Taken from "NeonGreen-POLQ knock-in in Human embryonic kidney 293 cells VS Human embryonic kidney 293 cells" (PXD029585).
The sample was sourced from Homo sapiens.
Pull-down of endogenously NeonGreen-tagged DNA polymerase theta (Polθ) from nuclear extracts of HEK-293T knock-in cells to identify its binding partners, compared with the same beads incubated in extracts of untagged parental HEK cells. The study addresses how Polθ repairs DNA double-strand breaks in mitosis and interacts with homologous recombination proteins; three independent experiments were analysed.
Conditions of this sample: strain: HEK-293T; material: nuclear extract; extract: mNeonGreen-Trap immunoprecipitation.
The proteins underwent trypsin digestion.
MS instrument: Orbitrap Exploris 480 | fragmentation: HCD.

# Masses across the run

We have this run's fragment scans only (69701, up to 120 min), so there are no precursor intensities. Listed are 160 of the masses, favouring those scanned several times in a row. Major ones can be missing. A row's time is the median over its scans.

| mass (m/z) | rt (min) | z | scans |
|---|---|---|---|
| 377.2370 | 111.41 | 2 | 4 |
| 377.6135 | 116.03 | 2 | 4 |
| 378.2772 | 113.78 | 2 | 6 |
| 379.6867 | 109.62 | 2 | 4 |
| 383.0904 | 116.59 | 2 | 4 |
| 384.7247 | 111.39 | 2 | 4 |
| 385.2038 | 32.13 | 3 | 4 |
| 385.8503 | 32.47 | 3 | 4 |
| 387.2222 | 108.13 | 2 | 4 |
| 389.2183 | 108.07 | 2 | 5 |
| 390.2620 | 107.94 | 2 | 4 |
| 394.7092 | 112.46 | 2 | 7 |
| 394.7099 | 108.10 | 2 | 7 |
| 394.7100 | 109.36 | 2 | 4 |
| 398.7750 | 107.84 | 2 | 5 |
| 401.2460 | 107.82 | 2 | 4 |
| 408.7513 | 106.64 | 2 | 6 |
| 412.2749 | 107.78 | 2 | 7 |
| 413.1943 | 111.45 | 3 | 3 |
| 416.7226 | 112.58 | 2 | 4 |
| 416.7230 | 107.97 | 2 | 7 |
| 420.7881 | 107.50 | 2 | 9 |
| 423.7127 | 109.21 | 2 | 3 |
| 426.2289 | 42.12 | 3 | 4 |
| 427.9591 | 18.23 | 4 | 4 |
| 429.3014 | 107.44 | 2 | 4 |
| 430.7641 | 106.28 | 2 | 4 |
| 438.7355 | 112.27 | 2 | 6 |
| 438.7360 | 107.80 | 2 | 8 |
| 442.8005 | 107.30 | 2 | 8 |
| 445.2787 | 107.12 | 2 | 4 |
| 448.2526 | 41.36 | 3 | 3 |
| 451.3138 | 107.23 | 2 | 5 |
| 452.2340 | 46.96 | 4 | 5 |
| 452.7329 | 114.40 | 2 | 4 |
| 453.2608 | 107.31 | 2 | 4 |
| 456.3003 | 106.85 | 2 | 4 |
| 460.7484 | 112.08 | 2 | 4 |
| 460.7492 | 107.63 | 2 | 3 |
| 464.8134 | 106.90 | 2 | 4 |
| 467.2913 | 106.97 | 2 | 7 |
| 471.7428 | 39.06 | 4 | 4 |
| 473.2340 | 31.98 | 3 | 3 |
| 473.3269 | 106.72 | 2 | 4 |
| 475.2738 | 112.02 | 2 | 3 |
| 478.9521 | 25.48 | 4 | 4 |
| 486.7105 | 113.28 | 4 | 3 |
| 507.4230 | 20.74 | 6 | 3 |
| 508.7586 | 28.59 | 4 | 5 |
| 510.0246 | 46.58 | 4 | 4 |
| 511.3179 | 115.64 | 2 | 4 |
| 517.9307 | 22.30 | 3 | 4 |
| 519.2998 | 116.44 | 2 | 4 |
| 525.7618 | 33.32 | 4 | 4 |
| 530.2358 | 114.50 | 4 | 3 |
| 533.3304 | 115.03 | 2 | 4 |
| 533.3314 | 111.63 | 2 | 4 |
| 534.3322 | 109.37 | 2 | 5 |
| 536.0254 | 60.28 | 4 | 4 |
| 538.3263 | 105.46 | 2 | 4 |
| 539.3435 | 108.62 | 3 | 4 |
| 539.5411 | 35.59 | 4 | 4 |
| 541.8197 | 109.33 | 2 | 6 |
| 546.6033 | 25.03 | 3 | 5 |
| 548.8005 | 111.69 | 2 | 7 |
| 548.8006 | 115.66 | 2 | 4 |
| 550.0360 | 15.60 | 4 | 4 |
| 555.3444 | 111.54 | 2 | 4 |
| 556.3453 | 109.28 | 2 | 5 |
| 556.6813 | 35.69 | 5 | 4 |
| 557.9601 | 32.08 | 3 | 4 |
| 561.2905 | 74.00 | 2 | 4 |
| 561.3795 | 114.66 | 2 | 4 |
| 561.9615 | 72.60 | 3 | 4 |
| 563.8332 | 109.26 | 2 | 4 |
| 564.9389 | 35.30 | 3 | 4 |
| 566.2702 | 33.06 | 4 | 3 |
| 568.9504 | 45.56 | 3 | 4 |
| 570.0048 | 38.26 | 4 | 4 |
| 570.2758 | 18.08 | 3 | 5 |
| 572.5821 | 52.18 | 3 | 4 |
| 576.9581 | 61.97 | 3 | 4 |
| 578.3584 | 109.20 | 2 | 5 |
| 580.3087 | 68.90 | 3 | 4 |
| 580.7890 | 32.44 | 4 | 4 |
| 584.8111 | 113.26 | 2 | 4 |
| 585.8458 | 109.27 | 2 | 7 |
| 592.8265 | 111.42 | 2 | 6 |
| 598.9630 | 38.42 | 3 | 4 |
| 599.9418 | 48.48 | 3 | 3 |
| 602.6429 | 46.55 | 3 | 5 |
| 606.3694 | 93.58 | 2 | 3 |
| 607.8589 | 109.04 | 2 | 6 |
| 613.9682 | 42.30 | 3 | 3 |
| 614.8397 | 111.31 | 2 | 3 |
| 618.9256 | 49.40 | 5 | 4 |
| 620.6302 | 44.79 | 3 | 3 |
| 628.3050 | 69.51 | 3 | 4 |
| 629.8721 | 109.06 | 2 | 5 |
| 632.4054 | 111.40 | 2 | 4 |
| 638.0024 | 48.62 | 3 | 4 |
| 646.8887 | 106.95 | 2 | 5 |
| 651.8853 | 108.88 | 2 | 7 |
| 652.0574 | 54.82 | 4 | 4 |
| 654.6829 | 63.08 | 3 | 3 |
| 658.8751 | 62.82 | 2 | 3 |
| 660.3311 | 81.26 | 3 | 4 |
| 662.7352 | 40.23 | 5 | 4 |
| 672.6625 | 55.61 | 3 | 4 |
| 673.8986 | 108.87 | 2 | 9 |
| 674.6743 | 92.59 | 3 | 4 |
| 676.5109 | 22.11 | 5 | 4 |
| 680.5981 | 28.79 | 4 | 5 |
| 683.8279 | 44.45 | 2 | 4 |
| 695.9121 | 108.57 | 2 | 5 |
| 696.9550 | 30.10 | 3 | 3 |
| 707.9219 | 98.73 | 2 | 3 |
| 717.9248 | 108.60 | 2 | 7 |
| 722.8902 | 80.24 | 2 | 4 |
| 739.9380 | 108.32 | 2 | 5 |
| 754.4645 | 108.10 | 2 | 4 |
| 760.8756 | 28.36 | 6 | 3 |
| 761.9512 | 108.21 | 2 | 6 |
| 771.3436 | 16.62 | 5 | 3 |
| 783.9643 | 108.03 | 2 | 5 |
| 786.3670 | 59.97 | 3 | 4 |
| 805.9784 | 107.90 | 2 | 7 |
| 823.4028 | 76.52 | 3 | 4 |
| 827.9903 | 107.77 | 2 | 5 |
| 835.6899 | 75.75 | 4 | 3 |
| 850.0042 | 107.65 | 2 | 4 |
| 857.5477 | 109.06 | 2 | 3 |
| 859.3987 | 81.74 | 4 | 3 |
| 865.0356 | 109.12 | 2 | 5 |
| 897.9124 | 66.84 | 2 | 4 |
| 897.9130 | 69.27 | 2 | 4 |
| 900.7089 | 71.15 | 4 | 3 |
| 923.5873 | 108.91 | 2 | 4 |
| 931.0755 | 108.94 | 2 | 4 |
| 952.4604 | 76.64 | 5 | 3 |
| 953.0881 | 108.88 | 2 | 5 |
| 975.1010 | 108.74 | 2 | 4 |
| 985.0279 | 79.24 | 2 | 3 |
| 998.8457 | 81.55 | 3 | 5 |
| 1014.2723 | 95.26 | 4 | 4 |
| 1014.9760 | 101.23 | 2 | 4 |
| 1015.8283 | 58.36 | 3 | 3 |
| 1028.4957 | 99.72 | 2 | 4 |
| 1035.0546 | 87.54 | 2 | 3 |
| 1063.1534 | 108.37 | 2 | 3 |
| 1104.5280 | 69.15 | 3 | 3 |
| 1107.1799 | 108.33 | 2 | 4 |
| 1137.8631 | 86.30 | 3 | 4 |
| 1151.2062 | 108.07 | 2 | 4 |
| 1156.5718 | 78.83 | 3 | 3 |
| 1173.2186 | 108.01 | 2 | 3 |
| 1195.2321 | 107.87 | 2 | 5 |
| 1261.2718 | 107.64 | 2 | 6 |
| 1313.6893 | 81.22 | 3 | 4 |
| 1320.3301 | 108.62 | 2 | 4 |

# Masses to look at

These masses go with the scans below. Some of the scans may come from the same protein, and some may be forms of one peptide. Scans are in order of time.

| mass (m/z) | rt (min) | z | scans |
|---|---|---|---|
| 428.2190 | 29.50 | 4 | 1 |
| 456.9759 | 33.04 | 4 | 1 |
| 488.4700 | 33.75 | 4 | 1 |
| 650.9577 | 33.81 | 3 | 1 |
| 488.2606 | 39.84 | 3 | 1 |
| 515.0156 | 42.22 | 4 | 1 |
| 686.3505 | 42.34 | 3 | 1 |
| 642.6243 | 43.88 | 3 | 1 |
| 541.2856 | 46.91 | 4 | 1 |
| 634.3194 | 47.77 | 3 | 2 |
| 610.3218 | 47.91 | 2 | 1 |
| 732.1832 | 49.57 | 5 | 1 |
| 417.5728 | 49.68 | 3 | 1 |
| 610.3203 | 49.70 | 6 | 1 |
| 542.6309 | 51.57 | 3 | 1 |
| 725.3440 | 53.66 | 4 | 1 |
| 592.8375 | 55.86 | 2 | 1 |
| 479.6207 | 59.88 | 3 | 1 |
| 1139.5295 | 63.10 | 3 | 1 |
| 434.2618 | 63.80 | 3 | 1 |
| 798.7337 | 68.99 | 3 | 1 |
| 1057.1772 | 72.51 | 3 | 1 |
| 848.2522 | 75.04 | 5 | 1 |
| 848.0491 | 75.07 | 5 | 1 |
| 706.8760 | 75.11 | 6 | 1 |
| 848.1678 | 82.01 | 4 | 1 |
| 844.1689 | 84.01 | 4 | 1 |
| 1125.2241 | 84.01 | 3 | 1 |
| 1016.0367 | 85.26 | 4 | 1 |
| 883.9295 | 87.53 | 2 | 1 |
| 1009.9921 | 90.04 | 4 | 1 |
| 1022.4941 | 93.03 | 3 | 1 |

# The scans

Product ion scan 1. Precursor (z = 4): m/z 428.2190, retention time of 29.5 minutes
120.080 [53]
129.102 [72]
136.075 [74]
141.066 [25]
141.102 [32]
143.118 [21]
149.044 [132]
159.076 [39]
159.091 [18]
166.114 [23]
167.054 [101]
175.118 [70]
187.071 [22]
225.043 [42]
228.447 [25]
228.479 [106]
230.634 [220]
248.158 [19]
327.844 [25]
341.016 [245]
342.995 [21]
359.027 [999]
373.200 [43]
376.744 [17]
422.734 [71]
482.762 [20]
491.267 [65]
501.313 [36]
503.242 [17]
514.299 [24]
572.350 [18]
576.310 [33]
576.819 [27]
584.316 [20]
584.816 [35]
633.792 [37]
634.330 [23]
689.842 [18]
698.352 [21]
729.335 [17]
What each peak is:
175.118	y1
166.114	y2++
230.634	y3++
373.200	y6++
422.734	y7++
491.267	y8++
327.844	y8+++
576.310	y10++
698.352	y12++
729.335	b7
689.842	y12-NH3++
First choice: KGEEDGLHVGLDERR
Probability correct: 99%
Protein: Zinc finger protein 536 (ZNF536, O15090)

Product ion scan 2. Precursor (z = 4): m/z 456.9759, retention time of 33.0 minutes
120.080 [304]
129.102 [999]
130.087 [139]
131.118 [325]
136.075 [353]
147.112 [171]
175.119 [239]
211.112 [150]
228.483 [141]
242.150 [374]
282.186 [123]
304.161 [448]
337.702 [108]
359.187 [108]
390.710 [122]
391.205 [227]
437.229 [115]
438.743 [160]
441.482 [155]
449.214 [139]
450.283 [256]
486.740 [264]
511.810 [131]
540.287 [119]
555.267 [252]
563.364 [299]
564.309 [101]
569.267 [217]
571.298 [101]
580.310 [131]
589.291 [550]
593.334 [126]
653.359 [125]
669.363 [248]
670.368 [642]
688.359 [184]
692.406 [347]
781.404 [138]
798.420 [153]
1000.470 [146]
What each peak is:
175.119	y1
304.161	y2
589.291	y5
688.359	y6
1000.470	b9
569.267	b10++
First choice: DRKGEEDGLHVGLDER
Probability correct: 90%
Protein: Zinc finger protein 536 (ZNF536, O15090)

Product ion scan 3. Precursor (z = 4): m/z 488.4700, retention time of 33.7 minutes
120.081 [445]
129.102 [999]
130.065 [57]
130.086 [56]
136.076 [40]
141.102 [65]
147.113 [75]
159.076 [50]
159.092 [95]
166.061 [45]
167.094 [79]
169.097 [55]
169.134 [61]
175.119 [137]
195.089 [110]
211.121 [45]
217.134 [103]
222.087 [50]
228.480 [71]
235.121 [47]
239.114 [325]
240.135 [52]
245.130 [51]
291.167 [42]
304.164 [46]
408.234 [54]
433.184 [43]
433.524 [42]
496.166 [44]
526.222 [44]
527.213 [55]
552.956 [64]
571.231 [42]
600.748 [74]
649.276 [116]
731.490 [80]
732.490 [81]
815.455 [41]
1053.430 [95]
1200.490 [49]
What each peak is:
175.119	y1
1053.430	y8
527.213	y8++
1200.490	y9
600.748	y9++
649.276	y10++
433.184	y10+++
239.114	b2
526.222	b5
211.121	a2
120.081	F immonium
136.076	Y immonium
First choice: THTGEKPFKC[+31.9898]PYCDHR
Probability correct: 20%
Could also be: THTGEKPFKCPYC[+31.9898]DHR (confidence 20%); other (confidence 60%)
Protein: Zinc finger protein 536 (ZNF536, O15090), if the peptide is right

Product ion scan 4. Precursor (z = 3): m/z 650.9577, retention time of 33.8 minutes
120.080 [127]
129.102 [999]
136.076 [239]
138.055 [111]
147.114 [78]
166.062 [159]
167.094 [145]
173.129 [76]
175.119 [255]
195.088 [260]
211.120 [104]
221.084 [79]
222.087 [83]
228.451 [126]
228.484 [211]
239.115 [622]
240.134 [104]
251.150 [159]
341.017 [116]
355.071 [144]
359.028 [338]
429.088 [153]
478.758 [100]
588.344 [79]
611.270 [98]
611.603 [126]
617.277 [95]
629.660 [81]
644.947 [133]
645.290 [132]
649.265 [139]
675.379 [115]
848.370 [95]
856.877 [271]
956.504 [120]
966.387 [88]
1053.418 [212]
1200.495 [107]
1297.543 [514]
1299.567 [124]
What each peak is:
175.119	y1
1053.418	y8
1200.495	y9
1297.543	y10
649.265	y10++
856.877	y14++
617.277	y15+++
239.115	b2
848.370	y14-NH3++
211.120	a2
644.947	parent-H2O+++
645.290	parent-NH3+++
120.080	F immonium
136.076	Y immonium
First choice: THTGEKPFKC[+31.9898]PYCDHR
Probability correct: 20%
Could also be: THTGEKPFKCPYC[+31.9898]DHR (confidence 20%); other (confidence 60%)
Protein: Zinc finger protein 536 (ZNF536, O15090), if the peptide is right

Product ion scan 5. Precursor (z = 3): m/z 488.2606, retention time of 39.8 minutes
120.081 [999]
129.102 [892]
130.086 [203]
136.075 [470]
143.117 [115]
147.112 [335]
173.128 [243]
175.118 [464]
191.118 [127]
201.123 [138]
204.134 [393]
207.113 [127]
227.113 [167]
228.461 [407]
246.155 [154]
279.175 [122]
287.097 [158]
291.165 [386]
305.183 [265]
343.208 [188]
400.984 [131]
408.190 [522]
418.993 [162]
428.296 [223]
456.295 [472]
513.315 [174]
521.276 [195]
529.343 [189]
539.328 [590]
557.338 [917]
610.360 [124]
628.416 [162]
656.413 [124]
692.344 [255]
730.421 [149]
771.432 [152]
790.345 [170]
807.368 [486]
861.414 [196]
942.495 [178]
What each peak is:
147.112	y1
204.134	y2
305.183	y3
408.190	y4
521.276	y5
692.344	y7
807.368	y8
343.208	b3
456.295	b4
557.338	b5
279.175	b5++
656.413	b6
771.432	b7
942.495	b9
129.102	y1-H2O
130.086	y1-NH3
790.345	y8-NH3
227.113	b2-NH3
539.328	b5-H2O
428.296	a4
529.343	a5
628.416	a6
173.128	TV-CO internal
201.123	TV internal
287.097	DGN internal
First choice: SRVITVDGNICTGK
Probability correct: 99%
Protein: NADH dehydrogenase [ubiquinone] 1 alpha subcomplex subunit 10, mitochondrial (NDUFA10, O95299)

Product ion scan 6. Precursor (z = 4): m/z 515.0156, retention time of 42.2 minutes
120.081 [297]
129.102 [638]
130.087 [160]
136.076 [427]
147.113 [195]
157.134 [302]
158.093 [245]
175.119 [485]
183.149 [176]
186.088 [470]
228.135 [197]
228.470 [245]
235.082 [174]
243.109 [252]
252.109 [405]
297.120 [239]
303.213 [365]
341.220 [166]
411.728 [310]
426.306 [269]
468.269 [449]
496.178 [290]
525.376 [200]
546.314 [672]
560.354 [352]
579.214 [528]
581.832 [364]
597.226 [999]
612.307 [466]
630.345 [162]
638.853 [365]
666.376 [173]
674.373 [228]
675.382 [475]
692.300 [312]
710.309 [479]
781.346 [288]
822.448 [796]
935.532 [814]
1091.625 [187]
What each peak is:
175.119	y1
303.213	y2
560.354	y4
675.382	y5
822.448	y6
411.728	y6++
935.532	y7
468.269	y7++
1091.625	y9
546.314	y9++
581.832	y10++
638.853	y11++
674.373	y12++
252.109	b2
496.178	b4
597.226	b5
710.309	b6
781.346	b7
158.093	y1-NH3
630.345	y11-NH3++
235.082	b2-NH3
579.214	b5-H2O
692.300	b6-H2O
186.088	AN internal
228.135	AGV internal
243.109	NAG internal
341.220	AGVL internal
120.081	F immonium
First choice: NHEDTLANAGVLFDKEKR
Probability correct: 99%
Protein: Zinc finger protein 536 (ZNF536, O15090)

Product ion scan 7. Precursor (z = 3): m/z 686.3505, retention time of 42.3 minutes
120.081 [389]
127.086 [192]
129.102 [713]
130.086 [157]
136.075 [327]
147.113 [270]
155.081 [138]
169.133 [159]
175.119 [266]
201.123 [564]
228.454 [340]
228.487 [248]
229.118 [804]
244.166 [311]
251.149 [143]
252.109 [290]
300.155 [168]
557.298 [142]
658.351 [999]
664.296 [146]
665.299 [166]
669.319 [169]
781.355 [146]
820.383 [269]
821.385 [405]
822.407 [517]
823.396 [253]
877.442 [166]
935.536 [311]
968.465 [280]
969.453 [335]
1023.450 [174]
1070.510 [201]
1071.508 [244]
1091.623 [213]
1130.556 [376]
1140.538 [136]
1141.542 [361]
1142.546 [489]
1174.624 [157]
The same neutral mass as scan 6, in a different charge state and at about the same time. Shared peaks include scan 6's b2, b7, y1, y7 and y9.
What each peak is:
175.119	y1
935.536	y7
1091.623	y9
252.109	b2
781.355	b7
1023.450	b10
658.351	y5-NH3
120.081	F immonium
First choice: NHEDTLANAGVLFDKEKR
Probability correct: 90%
Protein: Zinc finger protein 536 (ZNF536, O15090)

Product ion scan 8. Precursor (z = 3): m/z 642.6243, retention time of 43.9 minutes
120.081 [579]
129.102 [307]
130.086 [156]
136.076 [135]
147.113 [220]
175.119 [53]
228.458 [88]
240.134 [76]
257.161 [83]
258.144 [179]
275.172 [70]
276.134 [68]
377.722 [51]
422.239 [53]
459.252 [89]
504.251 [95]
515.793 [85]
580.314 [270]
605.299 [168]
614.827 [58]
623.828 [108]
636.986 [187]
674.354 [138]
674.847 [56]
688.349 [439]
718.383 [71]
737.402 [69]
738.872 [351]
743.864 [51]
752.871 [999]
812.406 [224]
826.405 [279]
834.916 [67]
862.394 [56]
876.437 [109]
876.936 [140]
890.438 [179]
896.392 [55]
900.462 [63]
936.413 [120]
What each peak is:
175.119	y1
504.251	y4
605.299	y5
718.383	y6
936.413	y8
120.081	F immonium
First choice: FSHQASGFQCDLTTNNR
Probability correct: 90%
Protein: Poly(A) RNA polymerase, mitochondrial (MTPAP, Q9NVV4)

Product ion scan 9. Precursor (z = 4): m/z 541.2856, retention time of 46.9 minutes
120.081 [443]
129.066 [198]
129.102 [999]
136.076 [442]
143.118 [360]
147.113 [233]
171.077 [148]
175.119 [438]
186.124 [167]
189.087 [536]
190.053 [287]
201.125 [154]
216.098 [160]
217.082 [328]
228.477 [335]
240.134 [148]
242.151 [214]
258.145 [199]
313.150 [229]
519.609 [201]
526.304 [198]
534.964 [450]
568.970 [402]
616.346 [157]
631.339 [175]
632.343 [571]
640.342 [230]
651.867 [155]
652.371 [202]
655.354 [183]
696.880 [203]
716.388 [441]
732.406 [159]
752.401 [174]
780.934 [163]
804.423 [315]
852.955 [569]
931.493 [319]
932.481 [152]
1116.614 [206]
What each peak is:
147.113	y1
632.343	y5
931.493	y8
1116.614	y10
640.342	y11++
696.880	y12++
804.423	y14++
852.955	y15++
568.970	y15+++
129.066	b2
242.151	b3
129.102	y1-H2O
258.145	y2-H2O
631.339	y11-H2O++
752.401	y13-NH3++
313.150	PSQ internal
136.076	Y immonium
First choice: AGLSEPSQLYGKGELPMKEK
Probability correct: 99%
Protein: Zinc finger protein 536 (ZNF536, O15090)

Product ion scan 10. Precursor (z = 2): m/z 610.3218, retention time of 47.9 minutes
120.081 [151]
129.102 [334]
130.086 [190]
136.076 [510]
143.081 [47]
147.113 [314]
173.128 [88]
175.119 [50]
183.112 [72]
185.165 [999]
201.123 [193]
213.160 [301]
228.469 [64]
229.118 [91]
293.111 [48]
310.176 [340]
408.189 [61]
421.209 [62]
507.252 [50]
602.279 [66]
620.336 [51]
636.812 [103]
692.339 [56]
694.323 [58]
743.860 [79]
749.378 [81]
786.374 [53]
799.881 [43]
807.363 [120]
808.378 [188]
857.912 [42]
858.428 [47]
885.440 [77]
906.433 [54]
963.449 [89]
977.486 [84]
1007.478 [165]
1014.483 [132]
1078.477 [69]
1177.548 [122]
Compared with scan 5, the neutral mass is about 243.13 Da lighter. Shared peaks include that scan's y1, y4, y7 and y8. Moved by the same mass: that scan's b4 to 213.160 (b2 here).
What each peak is:
147.113	y1
408.189	y4
692.339	y7
807.363	y8
906.433	y9
1007.478	y10
213.160	b2
129.102	y1-H2O
130.086	y1-NH3
185.165	a2
First choice: VITVDGNICTGK
Probability correct: 99%
Protein: NADH dehydrogenase [ubiquinone] 1 alpha subcomplex subunit 10, mitochondrial (NDUFA10, O95299)

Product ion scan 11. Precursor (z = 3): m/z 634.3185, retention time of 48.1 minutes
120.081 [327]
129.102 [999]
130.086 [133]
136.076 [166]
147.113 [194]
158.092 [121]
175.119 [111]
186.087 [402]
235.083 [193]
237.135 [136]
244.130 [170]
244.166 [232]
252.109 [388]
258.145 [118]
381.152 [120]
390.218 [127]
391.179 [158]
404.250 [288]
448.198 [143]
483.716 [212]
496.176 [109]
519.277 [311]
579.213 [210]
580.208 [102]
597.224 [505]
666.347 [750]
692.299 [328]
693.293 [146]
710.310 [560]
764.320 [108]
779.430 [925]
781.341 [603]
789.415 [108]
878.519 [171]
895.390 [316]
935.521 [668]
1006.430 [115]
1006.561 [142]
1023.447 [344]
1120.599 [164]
Compared with scan 7, the neutral mass is about 156.10 Da lighter. Recurring here: that scan's b2, b7 and b10. Moved by the same mass: scan 7's y7 to 779.430 (y6 here), y9 to 935.521 (y8 here).
What each peak is:
147.113	y1
404.250	y3
519.277	y4
666.347	y5
779.430	y6
390.218	y6++
935.521	y8
1006.561	y9
1120.599	y10
252.109	b2
381.152	b3
496.176	b4
597.224	b5
710.310	b6
781.341	b7
391.179	b7++
895.390	b8
448.198	b8++
483.716	b9++
1023.447	b10
129.102	y1-H2O
130.086	y1-NH3
258.145	y2-H2O
235.083	b2-NH3
579.213	b5-H2O
692.299	b6-H2O
764.320	b7-NH3
1006.430	b10-NH3
158.092	AN-CO internal
186.087	AN internal
244.130	DK internal
120.081	F immonium
First choice: NHEDTLANAGVLFDKEK
Probability correct: 99%
Protein: Zinc finger protein 536 (ZNF536, O15090)

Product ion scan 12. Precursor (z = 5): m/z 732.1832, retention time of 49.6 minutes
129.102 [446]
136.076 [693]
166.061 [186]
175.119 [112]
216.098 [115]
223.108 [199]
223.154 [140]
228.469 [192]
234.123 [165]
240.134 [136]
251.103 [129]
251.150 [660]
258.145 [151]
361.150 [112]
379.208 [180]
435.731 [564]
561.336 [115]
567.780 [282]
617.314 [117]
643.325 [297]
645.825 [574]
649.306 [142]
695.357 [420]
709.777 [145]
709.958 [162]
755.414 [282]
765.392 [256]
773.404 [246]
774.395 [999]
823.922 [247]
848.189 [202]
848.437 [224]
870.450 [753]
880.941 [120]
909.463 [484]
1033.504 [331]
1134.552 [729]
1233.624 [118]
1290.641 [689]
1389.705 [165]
What each peak is:
773.404	y7
870.450	y8
435.731	y8++
909.463	y16++
765.392	y20+++
251.150	b2
379.208	b3
129.102	y1-H2O
258.145	y2-H2O
223.154	a2
First choice: LHQITSQLSHAFPELHPRPNPEEKPPASLEEK
Probability correct: 60%
Could also be: other (confidence 40%)
Protein: Zinc finger protein 536 (ZNF536, O15090), if the peptide is right

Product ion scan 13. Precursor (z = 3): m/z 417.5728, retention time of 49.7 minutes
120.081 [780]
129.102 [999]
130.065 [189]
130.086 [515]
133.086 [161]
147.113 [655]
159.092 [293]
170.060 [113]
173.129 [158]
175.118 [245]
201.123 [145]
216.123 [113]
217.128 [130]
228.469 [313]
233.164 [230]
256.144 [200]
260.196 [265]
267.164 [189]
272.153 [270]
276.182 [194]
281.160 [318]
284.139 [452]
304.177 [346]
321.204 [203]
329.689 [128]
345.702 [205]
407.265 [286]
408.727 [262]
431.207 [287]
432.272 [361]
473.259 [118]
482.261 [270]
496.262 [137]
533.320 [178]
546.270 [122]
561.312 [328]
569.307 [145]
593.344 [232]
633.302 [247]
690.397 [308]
What each peak is:
147.113	y1
260.196	y2
407.265	y3
593.344	y4
690.397	y5
345.702	y5++
304.177	b2
432.272	b3
561.312	b4
281.160	b4++
329.689	b5++
496.262	b7++
129.102	y1-H2O
130.086	y1-NH3
272.153	b4-H2O++
276.182	a2
533.320	a4
256.144	PW-CO internal
284.139	PW internal
431.207	PWF internal
120.081	F immonium
159.092	W immonium
First choice: RFKEPWFLK
Probability correct: 99%
Protein: Zinc finger protein 536 (ZNF536, O15090) (or a close relative)

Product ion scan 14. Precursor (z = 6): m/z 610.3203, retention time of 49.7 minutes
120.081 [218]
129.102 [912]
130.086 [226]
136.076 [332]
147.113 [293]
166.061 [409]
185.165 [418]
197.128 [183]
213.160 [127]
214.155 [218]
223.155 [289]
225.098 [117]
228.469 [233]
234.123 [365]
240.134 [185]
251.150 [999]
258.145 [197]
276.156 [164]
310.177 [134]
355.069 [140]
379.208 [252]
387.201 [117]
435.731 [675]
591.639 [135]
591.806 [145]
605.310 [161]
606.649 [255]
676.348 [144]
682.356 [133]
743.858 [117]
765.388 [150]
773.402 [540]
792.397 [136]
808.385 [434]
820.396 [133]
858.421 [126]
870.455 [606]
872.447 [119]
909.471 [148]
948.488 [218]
What each peak is:
147.113	y1
276.156	y2
605.310	y5
676.348	y6
773.402	y7
387.201	y7++
870.455	y8
435.731	y8++
909.471	y16++
606.649	y16+++
765.388	y20+++
251.150	b2
379.208	b3
682.356	b12++
129.102	y1-H2O
130.086	y1-NH3
258.145	y2-H2O
223.155	a2
225.098	SH internal
120.081	F immonium
First choice: LHQITSQLSHAFPELHPRPNPEEKPPASLEEK
Probability correct: 90%
Protein: Zinc finger protein 536 (ZNF536, O15090)

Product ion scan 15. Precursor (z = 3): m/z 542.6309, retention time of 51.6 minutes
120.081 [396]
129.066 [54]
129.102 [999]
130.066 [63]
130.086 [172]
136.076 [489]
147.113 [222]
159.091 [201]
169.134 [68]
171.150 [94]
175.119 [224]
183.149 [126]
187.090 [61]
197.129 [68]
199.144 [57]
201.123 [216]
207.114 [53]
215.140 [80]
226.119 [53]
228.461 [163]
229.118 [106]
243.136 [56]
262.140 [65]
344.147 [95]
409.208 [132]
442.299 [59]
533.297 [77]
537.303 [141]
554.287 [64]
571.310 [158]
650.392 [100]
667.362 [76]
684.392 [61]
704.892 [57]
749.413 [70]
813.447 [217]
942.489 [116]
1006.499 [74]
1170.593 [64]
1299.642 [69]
What each peak is:
147.113	y1
262.140	y2
409.208	y3
537.303	y4
650.392	y5
942.489	y7
1170.593	y9
1299.642	y10
571.310	b5
684.392	b6
813.447	b7
129.102	y1-H2O
130.086	y1-NH3
554.287	b5-NH3
667.362	b6-NH3
171.150	VV-CO internal
199.144	VV internal
201.123	VE-CO internal
215.140	IE-CO internal
229.118	VE internal
243.136	IE internal
344.147	VED internal
120.081	F immonium
136.076	Y immonium
First choice: KVVEDIEYLKFDK
Probability correct: 99%
Protein: NADH dehydrogenase [ubiquinone] 1 alpha subcomplex subunit 10, mitochondrial (NDUFA10, O95299)

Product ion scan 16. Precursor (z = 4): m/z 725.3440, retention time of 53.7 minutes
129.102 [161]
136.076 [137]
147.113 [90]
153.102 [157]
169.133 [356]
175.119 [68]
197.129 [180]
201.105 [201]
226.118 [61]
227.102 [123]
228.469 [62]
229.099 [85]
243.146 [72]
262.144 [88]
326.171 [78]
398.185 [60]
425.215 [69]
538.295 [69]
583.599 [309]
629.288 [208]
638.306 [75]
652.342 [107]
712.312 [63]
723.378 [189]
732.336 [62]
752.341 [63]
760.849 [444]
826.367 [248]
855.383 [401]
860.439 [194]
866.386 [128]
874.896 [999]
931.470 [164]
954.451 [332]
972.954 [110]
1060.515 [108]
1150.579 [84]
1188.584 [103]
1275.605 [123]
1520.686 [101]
What each peak is:
175.119	y1
425.215	y3
538.295	y4
652.342	y5
723.378	y6
860.439	y7
931.470	y8
1060.515	y9
1188.584	y10
1275.605	y11
638.306	y11++
732.336	y13++
1520.686	y14
760.849	y14++
826.367	y15++
874.896	y16++
583.599	y16+++
972.954	y18++
243.146	b2
629.288	b6
855.383	b8
954.451	b9
1150.579	b11
752.341	y14-NH3++
866.386	y16-NH3++
226.118	b2-NH3
169.133	VP-CO internal
197.129	VP internal
201.105	PM-CO internal
227.102	PE internal
229.099	PM internal
326.171	PEV internal
136.076	Y immonium
First choice: NKSPSDPEVPVPMGGMSQEAHANLYSR
Probability correct: 99%
Protein: Zinc finger protein 536 (ZNF536, O15090)

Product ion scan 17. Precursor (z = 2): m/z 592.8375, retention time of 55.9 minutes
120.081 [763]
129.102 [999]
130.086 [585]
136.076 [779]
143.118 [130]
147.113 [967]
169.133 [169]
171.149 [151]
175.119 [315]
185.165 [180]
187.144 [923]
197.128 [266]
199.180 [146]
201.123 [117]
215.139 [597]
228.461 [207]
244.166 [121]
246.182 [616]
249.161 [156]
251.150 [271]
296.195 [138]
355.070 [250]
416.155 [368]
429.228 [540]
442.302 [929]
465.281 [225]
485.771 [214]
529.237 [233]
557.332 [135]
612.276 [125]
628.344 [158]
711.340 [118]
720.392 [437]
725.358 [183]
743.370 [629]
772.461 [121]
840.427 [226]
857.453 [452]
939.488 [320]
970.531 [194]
What each peak is:
147.113	y1
246.182	y2
442.302	y4
557.332	y5
720.392	y6
857.453	y7
429.228	y7++
970.531	y8
485.771	y8++
215.139	b2
465.281	b4
628.344	b5
743.370	b6
840.427	b7
939.488	b8
129.102	y1-H2O
130.086	y1-NH3
197.128	b2-H2O
725.358	b6-H2O
187.144	a2
251.150	LH internal
296.195	PVV internal
416.155	HYD internal
529.237	LHYD internal
136.076	Y immonium
First choice: TLLHYDPVVK
Probability correct: 99%
Protein: Large ribosomal subunit protein bL33m (MRPL33, O75394)

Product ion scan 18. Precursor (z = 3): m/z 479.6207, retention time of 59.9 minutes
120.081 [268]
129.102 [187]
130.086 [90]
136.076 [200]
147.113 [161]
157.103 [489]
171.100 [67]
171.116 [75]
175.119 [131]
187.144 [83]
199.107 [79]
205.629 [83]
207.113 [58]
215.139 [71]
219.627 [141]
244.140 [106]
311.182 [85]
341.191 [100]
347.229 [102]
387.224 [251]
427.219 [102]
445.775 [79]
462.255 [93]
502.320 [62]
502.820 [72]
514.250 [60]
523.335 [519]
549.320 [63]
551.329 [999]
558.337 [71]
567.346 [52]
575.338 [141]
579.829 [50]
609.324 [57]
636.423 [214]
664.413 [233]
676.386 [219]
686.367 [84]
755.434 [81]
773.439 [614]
What each peak is:
147.113	y1
347.229	y3
462.255	y4
575.338	y5
676.386	y6
773.439	y7
387.224	y7++
244.140	b2
341.191	b3
171.100	b3++
219.627	b4++
551.329	b5
664.413	b6
129.102	y1-H2O
130.086	y1-NH3
755.434	y7-H2O
523.335	a5
636.423	a6
187.144	TL-CO internal
199.107	PT internal
215.139	TL internal
427.219	PTLD internal
514.250	PTLDS internal
First choice: RSPPILPTLDSLK
Probability correct: 99%
Protein: Poly(A) RNA polymerase, mitochondrial (MTPAP, Q9NVV4)

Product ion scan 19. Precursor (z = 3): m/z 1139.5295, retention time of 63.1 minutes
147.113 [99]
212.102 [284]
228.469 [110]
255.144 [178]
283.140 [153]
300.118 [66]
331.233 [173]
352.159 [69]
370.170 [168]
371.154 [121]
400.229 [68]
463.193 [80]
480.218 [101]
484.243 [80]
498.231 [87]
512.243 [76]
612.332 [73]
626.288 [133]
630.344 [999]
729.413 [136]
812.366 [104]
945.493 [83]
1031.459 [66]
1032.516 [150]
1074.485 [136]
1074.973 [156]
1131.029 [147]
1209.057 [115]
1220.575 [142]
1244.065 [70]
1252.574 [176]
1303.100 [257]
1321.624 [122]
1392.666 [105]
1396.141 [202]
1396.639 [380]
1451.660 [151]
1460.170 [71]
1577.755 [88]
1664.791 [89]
What each peak is:
147.113	y1
331.233	y3
630.344	y6
729.413	y7
945.493	y9
1032.516	y10
1220.575	y12
1321.624	y13
1392.666	y14
1577.755	y16
1664.791	y17
1074.485	y22++
1131.029	y23++
1209.057	y25++
1252.574	y26++
1303.100	y27++
1396.141	y28++
1460.170	y29++
212.102	b3
283.140	b4
370.170	b5
498.231	b6
626.288	b7
812.366	b8
612.332	y6-H2O
1244.065	y26-NH3++
1451.660	y29-NH3++
352.159	b5-H2O
480.218	b6-H2O
255.144	a4
300.118	PSD internal
371.154	PSDA internal
512.243	PASQQ internal
1396.639	y28++ iso1
First choice: GGPASQQWTSGVLSSGDHSGQATGMSSEVPSDALK
Probability correct: 99%
Protein: Zinc finger protein 536 (ZNF536, O15090)

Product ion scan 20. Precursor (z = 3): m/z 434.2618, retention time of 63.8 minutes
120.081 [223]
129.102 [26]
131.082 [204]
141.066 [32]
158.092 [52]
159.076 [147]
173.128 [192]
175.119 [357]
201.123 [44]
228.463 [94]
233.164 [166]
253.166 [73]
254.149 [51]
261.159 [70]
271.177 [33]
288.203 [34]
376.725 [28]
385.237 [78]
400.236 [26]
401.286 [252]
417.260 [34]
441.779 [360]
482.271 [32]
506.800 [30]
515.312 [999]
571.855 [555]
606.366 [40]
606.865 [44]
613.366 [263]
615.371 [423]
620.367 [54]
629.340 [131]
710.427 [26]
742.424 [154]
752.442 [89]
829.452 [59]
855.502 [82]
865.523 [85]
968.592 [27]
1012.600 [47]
What each peak is:
175.119	y1
288.203	y2
401.286	y3
613.366	y5
385.237	y6++
441.779	y7++
515.312	y8++
571.855	y9++
615.371	y10++
159.076	b2
158.092	y1-NH3
271.177	y2-NH3
752.442	y6-NH3
376.725	y6-NH3++
865.523	y7-NH3
1012.600	y8-NH3
506.800	y8-NH3++
606.366	y10-H2O++
141.066	b2-H2O
254.149	b3-H2O
131.082	a2
173.128	SL-CO internal
201.123	SL internal
233.164	LF-CO internal
261.159	LF internal
417.260	FIR internal
482.271	IRPD internal
120.081	F immonium
606.865	y10-H2O++ iso1
First choice: ASLFIRPDILR
Probability correct: 99%
Protein: Zinc finger protein 536 (ZNF536, O15090)

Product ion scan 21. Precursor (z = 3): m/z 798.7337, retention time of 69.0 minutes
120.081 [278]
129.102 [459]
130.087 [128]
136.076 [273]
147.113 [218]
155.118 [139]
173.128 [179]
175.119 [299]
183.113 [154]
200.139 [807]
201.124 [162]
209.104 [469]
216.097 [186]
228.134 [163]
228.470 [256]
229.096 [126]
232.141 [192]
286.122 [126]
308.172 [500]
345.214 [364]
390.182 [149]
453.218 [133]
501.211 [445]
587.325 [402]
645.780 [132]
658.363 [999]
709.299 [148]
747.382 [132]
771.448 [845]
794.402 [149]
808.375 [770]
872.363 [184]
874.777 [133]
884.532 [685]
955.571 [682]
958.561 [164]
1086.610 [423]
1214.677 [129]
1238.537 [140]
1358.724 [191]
What each peak is:
175.119	y1
232.141	y2
587.325	y5
658.363	y6
771.448	y7
884.532	y8
955.571	y9
1086.610	y10
1214.677	y11
1358.724	y13
209.104	b2
308.172	b3
808.375	b8
453.218	b9++
216.097	SQ internal
286.122	PMG internal
501.211	PMSGQ internal
First choice: AHVPMSGQPMGSQMALLANQLGR
Probability correct: 99%
Protein: Zinc finger protein 536 (ZNF536, O15090)

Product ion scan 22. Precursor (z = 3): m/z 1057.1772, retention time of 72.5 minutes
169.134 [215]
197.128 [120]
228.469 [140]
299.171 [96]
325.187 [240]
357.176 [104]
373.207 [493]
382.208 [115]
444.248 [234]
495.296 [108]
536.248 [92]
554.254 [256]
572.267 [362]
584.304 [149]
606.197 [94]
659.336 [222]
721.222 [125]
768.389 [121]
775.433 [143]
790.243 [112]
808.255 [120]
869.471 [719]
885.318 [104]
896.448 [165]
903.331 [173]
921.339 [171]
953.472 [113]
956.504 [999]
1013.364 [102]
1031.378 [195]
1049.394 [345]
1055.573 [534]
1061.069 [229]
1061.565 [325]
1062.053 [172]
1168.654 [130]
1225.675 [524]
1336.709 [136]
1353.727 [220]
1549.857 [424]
What each peak is:
373.207	y3
444.248	y4
659.336	y6
869.471	y8
956.504	y9
1055.573	y10
1168.654	y11
1225.675	y12
1353.727	y13
1549.857	y15
775.433	y15++
1061.069	y21++
606.197	b7
721.222	b8
808.255	b9
921.339	b10
1049.394	b11
1336.709	y13-NH3
790.243	b9-H2O
903.331	b10-H2O
1031.378	b11-H2O
169.134	PV-CO internal
197.128	PV internal
299.171	QGL internal
325.187	QPV internal
357.176	PTGT internal
382.208	PVQG internal
572.267	PTGTSQ internal
1061.565	y21++ iso1
First choice: DSSSDGGDSLQPTGTSQPVQGLVSPLSQAPEK
Probability correct: 90%
Protein: Zinc finger protein 536 (ZNF536, O15090)

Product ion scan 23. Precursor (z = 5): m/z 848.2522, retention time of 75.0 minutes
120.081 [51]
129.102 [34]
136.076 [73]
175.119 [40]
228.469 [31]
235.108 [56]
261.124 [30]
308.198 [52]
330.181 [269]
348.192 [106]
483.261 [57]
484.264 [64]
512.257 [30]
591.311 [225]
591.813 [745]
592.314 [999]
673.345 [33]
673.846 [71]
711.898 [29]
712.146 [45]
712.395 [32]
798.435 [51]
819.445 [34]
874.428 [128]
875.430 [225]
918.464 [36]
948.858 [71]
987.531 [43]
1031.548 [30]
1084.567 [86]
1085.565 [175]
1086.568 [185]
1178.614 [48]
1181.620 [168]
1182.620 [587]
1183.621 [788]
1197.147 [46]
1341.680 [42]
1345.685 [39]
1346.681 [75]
What each peak is:
175.119	y1
1084.567	y19++
1197.147	y21++
798.435	y21+++
948.858	y26+++
First choice: QWHSQGLLQAQDPLAGLPKPERGPQSLDKPMNMLSVLR as its M+1 isotope
Probability correct: 55%
Could also be: other (confidence 45%)
Protein: Zinc finger protein 536 (ZNF536, O15090), if the peptide is right

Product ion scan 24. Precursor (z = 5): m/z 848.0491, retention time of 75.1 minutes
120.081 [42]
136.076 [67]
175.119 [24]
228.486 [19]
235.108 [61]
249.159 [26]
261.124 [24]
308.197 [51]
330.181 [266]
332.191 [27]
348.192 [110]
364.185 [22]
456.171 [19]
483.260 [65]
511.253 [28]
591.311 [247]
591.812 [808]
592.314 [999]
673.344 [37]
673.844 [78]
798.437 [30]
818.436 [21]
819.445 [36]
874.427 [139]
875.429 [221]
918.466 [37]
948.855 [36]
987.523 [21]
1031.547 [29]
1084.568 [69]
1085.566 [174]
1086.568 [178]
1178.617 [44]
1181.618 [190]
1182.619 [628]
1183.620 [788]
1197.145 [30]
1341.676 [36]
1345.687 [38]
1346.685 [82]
What each peak is:
175.119	y1
1084.568	y19++
1197.145	y21++
798.437	y21+++
948.855	y26+++
First choice: QWHSQGLLQAQDPLAGLPKPERGPQSLDKPMNMLSVLR
Probability correct: 60%
Could also be: other (confidence 40%)
Protein: Zinc finger protein 536 (ZNF536, O15090), if the peptide is right

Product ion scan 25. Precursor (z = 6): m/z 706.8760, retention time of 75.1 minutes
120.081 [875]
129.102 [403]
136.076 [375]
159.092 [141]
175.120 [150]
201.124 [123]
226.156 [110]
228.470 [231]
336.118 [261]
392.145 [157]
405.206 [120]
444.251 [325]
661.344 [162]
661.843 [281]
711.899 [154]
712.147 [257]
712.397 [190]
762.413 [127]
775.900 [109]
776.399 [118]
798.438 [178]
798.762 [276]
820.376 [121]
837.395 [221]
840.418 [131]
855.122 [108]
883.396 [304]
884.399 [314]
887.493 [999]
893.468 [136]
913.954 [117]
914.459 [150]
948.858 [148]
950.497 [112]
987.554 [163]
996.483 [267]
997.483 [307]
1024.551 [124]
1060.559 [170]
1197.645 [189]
What each peak is:
175.120	y1
1060.559	y9
893.468	y16++
798.438	y21+++
855.122	y23+++
948.858	y26+++
837.395	b7
950.497	b8
820.376	b7-NH3
913.954	b17-NH3++
159.092	W immonium
914.459	b17-NH3++ iso1
First choice: QWHSQGLLQAQDPLAGLPKPERGPQSLDKPMNMLSVLR
Probability correct: 60%
Could also be: other (confidence 40%)
Protein: Zinc finger protein 536 (ZNF536, O15090), if the peptide is right

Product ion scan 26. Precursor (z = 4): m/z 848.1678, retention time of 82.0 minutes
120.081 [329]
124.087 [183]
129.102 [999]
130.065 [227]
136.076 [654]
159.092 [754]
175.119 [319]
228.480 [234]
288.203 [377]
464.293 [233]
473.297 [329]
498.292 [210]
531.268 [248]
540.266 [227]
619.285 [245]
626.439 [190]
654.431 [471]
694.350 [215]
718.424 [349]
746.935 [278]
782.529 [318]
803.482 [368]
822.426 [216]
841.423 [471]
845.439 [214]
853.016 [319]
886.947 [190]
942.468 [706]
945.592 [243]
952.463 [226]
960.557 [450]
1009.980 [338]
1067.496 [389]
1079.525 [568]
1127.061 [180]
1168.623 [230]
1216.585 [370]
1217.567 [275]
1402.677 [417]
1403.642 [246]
What each peak is:
619.285	y6
1127.061	b20++
129.102	y1-H2O
1402.677	y25-H2O++
120.081	F immonium
136.076	Y immonium
First choice: LDPLESSRDFLSHGLNQTLEYNLQGPGNM[+15.9949]K
Probability correct: 60%
Could also be: other (confidence 40%)
Protein: Zinc finger protein 536 (ZNF536, O15090), if the peptide is right

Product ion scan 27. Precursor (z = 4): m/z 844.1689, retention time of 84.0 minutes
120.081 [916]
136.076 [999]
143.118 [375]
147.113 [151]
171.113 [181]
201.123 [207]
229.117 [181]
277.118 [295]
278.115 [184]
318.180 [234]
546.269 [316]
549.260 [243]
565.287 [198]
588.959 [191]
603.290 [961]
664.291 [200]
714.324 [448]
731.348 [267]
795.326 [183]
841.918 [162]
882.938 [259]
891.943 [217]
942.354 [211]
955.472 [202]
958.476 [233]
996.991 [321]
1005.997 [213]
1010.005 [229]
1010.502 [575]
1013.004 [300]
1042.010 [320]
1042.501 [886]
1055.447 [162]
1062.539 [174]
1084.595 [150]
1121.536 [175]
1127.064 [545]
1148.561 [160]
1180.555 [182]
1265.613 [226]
What each peak is:
147.113	y1
546.269	y5
603.290	y6
731.348	y7
958.476	y9
1121.536	y10
229.117	b2
955.472	b17++
1005.997	b18++
1062.539	b19++
1127.064	b20++
1265.613	b22++
714.324	y7-NH3
1042.010	y19-H2O++
1042.501	y19-NH3++
996.991	b18-H2O++
201.123	a2
278.115	YN internal
120.081	F immonium
136.076	Y immonium
First choice: LDPLESSRDFLSHGLNQTLEYNLQGPGNMK
Probability correct: 90%
Protein: Zinc finger protein 536 (ZNF536, O15090)
Likely co-fragmented peptide: GIFEPFGRIESIQLM[+15.9949]MDSETGR, charge 3, m/z 843.74; its peaks: b2 171.113, b3 318.180, y5 549.260, y6 664.291, y7 795.326, y9 1055.447

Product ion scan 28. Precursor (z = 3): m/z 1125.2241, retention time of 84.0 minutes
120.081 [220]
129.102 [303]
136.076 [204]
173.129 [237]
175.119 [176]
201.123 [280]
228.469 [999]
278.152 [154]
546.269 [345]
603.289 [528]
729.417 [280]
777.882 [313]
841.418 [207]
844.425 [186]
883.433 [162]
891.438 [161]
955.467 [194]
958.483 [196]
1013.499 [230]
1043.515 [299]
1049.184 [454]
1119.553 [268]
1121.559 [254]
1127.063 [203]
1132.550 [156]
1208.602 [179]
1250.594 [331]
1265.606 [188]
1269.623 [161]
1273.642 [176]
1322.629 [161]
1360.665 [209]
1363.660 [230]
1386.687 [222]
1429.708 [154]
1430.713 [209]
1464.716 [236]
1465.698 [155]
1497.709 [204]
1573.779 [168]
Same neutral mass as scan 27, at another charge and at about the same time. The peaks in common include that scan's b17++, b20++, b22++, y5, y6, y9 and y10.
What each peak is:
278.152	y2
546.269	y5
603.289	y6
844.425	y8
958.483	y9
1121.559	y10
1250.594	y11
1363.660	y12
1464.716	y13
1049.184	y28+++
1013.499	b9
1273.642	b11
1360.665	b12
1497.709	b13
777.882	b14++
891.438	b16++
955.467	b17++
1127.063	b20++
1208.602	b21++
1265.606	b22++
129.102	y1-H2O
201.123	a2
1119.553	parent-NH3+++
120.081	F immonium
136.076	Y immonium
First choice: LDPLESSRDFLSHGLNQTLEYNLQGPGNMK
Probability correct: 99%
Protein: Zinc finger protein 536 (ZNF536, O15090)

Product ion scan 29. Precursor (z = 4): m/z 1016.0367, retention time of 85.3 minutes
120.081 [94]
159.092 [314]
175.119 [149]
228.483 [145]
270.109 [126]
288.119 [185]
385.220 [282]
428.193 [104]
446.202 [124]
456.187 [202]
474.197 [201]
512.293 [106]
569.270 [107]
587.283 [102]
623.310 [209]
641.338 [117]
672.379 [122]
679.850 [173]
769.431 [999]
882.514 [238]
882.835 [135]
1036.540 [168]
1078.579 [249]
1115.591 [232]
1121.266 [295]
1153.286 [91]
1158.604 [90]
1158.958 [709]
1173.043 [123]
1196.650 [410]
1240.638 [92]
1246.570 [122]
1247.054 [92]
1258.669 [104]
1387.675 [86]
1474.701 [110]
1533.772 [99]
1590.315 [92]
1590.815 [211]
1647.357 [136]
What each peak is:
672.379	y6
769.431	y7
385.220	y7++
882.514	y8
1078.579	y29+++
1121.266	y30+++
1158.958	y31+++
1196.650	y32+++
1258.669	y33+++
288.119	b3
474.197	b4
587.283	b5
1533.772	b27++
1590.315	b28++
270.109	b3-H2O
456.187	b4-H2O
569.270	b5-H2O
446.202	a4
159.092	W immonium
1590.815	b28++ iso1
First choice: ESAWILQQEDTDRPSISSNRPWGLVSLLLPSAPNRK
Probability correct: 90%
Protein: Poly(A) RNA polymerase, mitochondrial (MTPAP, Q9NVV4)

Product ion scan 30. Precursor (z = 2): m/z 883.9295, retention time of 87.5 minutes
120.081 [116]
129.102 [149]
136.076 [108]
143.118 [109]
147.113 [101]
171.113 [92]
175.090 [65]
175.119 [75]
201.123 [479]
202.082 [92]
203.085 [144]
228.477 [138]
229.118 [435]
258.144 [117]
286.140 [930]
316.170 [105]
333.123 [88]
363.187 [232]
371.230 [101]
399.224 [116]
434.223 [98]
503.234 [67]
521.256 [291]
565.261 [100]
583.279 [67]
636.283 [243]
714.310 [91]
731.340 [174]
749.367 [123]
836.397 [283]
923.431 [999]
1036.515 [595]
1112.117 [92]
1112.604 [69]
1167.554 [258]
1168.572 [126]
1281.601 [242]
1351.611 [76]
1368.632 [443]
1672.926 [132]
What each peak is:
147.113	y1
363.187	y3
434.223	y4
521.256	y5
636.283	y6
749.367	y7
836.397	y8
923.431	y9
1036.515	y10
1167.554	y11
1281.601	y12
1368.632	y13
229.118	b2
286.140	b3
399.224	b4
731.340	b7
129.102	y1-H2O
1351.611	y13-NH3
714.310	b7-NH3
201.123	a2
258.144	a3
371.230	a4
143.118	LG-CO internal
171.113	LG internal
202.082	SN internal
333.123	SNM internal
First choice: DLGLSNMISSLDSASEK
Probability correct: 99%
Protein: Zinc finger protein 536 (ZNF536, O15090)

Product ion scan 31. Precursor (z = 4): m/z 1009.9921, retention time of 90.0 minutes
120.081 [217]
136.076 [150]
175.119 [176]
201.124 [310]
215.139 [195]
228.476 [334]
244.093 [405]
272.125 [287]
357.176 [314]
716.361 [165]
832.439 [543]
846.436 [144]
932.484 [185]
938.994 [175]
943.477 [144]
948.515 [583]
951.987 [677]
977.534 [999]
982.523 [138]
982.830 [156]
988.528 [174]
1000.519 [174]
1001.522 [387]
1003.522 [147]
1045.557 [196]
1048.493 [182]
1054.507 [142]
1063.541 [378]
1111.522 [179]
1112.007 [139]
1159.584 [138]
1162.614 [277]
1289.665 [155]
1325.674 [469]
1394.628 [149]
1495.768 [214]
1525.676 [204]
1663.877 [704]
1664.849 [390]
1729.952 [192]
What each peak is:
846.436	y7
1048.493	y9
1394.628	y12
1525.676	y13
1054.507	y19++
1111.522	y20++
201.124	a2
120.081	F immonium
First choice: EVDTSLNGRVDLQQFLNGQNLGIMSQMSDIEDDARK
Probability correct: 60%
Could also be: other (confidence 40%)
Protein: Zinc finger protein 536 (ZNF536, O15090), if the peptide is right

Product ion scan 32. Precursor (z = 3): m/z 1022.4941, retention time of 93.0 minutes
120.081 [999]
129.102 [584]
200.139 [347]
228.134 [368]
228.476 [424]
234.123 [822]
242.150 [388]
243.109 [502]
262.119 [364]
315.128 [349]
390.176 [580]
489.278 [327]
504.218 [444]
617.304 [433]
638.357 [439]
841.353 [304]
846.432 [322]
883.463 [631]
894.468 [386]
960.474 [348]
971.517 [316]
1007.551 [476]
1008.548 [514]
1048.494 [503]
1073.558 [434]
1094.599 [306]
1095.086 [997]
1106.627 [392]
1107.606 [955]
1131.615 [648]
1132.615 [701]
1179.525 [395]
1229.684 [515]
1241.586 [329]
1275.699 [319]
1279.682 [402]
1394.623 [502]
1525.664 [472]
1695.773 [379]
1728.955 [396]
What each peak is:
489.278	y4
846.432	y7
1048.494	y9
1179.525	y10
1394.623	y12
1525.664	y13
1695.773	y15
1241.586	y22++
129.102	y1-H2O
120.081	F immonium
First choice: VDLQQFLNGQNLGIMSQMSDIEDDARK
Probability correct: 90%
Protein: Zinc finger protein 536 (ZNF536, O15090)
Likely co-fragmented peptide: NFQNIFPPSATLHLSNIPPSVSEEDLKVLFSSNGGVVK, charge 4, m/z 1021.29; its peaks: b2 262.119, b3 390.176, b4 504.218, b5 617.304, y9 894.468, y10 1007.551, y11 1106.627

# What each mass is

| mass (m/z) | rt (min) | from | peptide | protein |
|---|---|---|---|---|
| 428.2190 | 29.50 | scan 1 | KGEEDGLHVGLDERR | ZNF536 |
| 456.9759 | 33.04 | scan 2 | DRKGEEDGLHVGLDER | ZNF536 |
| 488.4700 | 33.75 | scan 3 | THTGEKPFKC[+31.9898]PYCDHR (only a guess) | ZNF536, if the peptide is right |
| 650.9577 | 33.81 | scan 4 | THTGEKPFKC[+31.9898]PYCDHR (only a guess) | ZNF536, if the peptide is right |
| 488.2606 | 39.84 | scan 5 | SRVITVDGNICTGK | NDUFA10 |
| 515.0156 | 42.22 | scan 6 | NHEDTLANAGVLFDKEKR | ZNF536 |
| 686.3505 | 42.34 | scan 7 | NHEDTLANAGVLFDKEKR | ZNF536 |
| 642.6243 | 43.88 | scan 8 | FSHQASGFQCDLTTNNR | MTPAP |
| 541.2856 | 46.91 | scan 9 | AGLSEPSQLYGKGELPMKEK | ZNF536 |
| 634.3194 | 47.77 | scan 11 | NHEDTLANAGVLFDKEK | ZNF536 |
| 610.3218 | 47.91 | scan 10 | VITVDGNICTGK | NDUFA10 |
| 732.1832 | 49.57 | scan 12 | LHQITSQLSHAFPELHPRPNPEEKPPASLEEK (uncertain) | ZNF536, if the peptide is right |
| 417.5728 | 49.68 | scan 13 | RFKEPWFLK | ZNF536 (or a close relative) |
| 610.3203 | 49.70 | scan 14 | LHQITSQLSHAFPELHPRPNPEEKPPASLEEK | ZNF536 |
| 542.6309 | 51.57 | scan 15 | KVVEDIEYLKFDK | NDUFA10 |
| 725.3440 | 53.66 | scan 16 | NKSPSDPEVPVPMGGMSQEAHANLYSR | ZNF536 |
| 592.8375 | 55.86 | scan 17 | TLLHYDPVVK | MRPL33 |
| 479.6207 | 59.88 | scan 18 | RSPPILPTLDSLK | MTPAP |
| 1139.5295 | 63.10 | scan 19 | GGPASQQWTSGVLSSGDHSGQATGMSSEVPSDALK | ZNF536 |
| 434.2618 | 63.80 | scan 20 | ASLFIRPDILR | ZNF536 |
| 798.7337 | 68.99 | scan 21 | AHVPMSGQPMGSQMALLANQLGR | ZNF536 |
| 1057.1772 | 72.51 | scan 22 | DSSSDGGDSLQPTGTSQPVQGLVSPLSQAPEK | ZNF536 |
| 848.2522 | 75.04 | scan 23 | QWHSQGLLQAQDPLAGLPKPERGPQSLDKPMNMLSVLR as its M+1 isotope (uncertain) | ZNF536, if the peptide is right |
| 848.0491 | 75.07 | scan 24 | QWHSQGLLQAQDPLAGLPKPERGPQSLDKPMNMLSVLR (uncertain) | ZNF536, if the peptide is right |
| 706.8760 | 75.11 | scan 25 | QWHSQGLLQAQDPLAGLPKPERGPQSLDKPMNMLSVLR (uncertain) | ZNF536, if the peptide is right |
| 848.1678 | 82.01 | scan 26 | LDPLESSRDFLSHGLNQTLEYNLQGPGNM[+15.9949]K (uncertain) | ZNF536, if the peptide is right |
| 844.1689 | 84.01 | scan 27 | LDPLESSRDFLSHGLNQTLEYNLQGPGNMK | ZNF536 |
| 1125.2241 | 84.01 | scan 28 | LDPLESSRDFLSHGLNQTLEYNLQGPGNMK | ZNF536 |
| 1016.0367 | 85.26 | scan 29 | ESAWILQQEDTDRPSISSNRPWGLVSLLLPSAPNRK | MTPAP |
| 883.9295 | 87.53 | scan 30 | DLGLSNMISSLDSASEK | ZNF536 |
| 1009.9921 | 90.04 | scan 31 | EVDTSLNGRVDLQQFLNGQNLGIMSQMSDIEDDARK (uncertain) | ZNF536, if the peptide is right |
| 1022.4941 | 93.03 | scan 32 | VDLQQFLNGQNLGIMSQMSDIEDDARK | ZNF536 |

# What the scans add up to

- Scans 1, 2, 6, 7, 9, 11, 13, 14, 16, 19, 20, 21, 22, 27, 28, 30 and 32: 15 peptides of Zinc finger protein 536 (ZNF536, O15090). These scans cover residues 36-90, 100-126, 381-389, 403-429, 444-463, 547-564, 598-627, 656-672, 829-839, 852-886, 1062-1078 and 1200-1231 of its 1300 residues. 1 of the peptides could also come from a close relative. Scans 3, 4, 12, 23, 24, 25, 26 and 31 may belong here too.
- Scans 5, 10 and 15: 3 peptides of NADH dehydrogenase [ubiquinone] 1 alpha subcomplex subunit 10, mitochondrial (NDUFA10, O95299). These scans cover residues 57-70 and 268-280 of its 355 residues.
- Scans 8, 18 and 29: 3 peptides of Poly(A) RNA polymerase, mitochondrial (MTPAP, Q9NVV4). These scans cover residues 315-331, 391-403 and 504-539 of its 582 residues.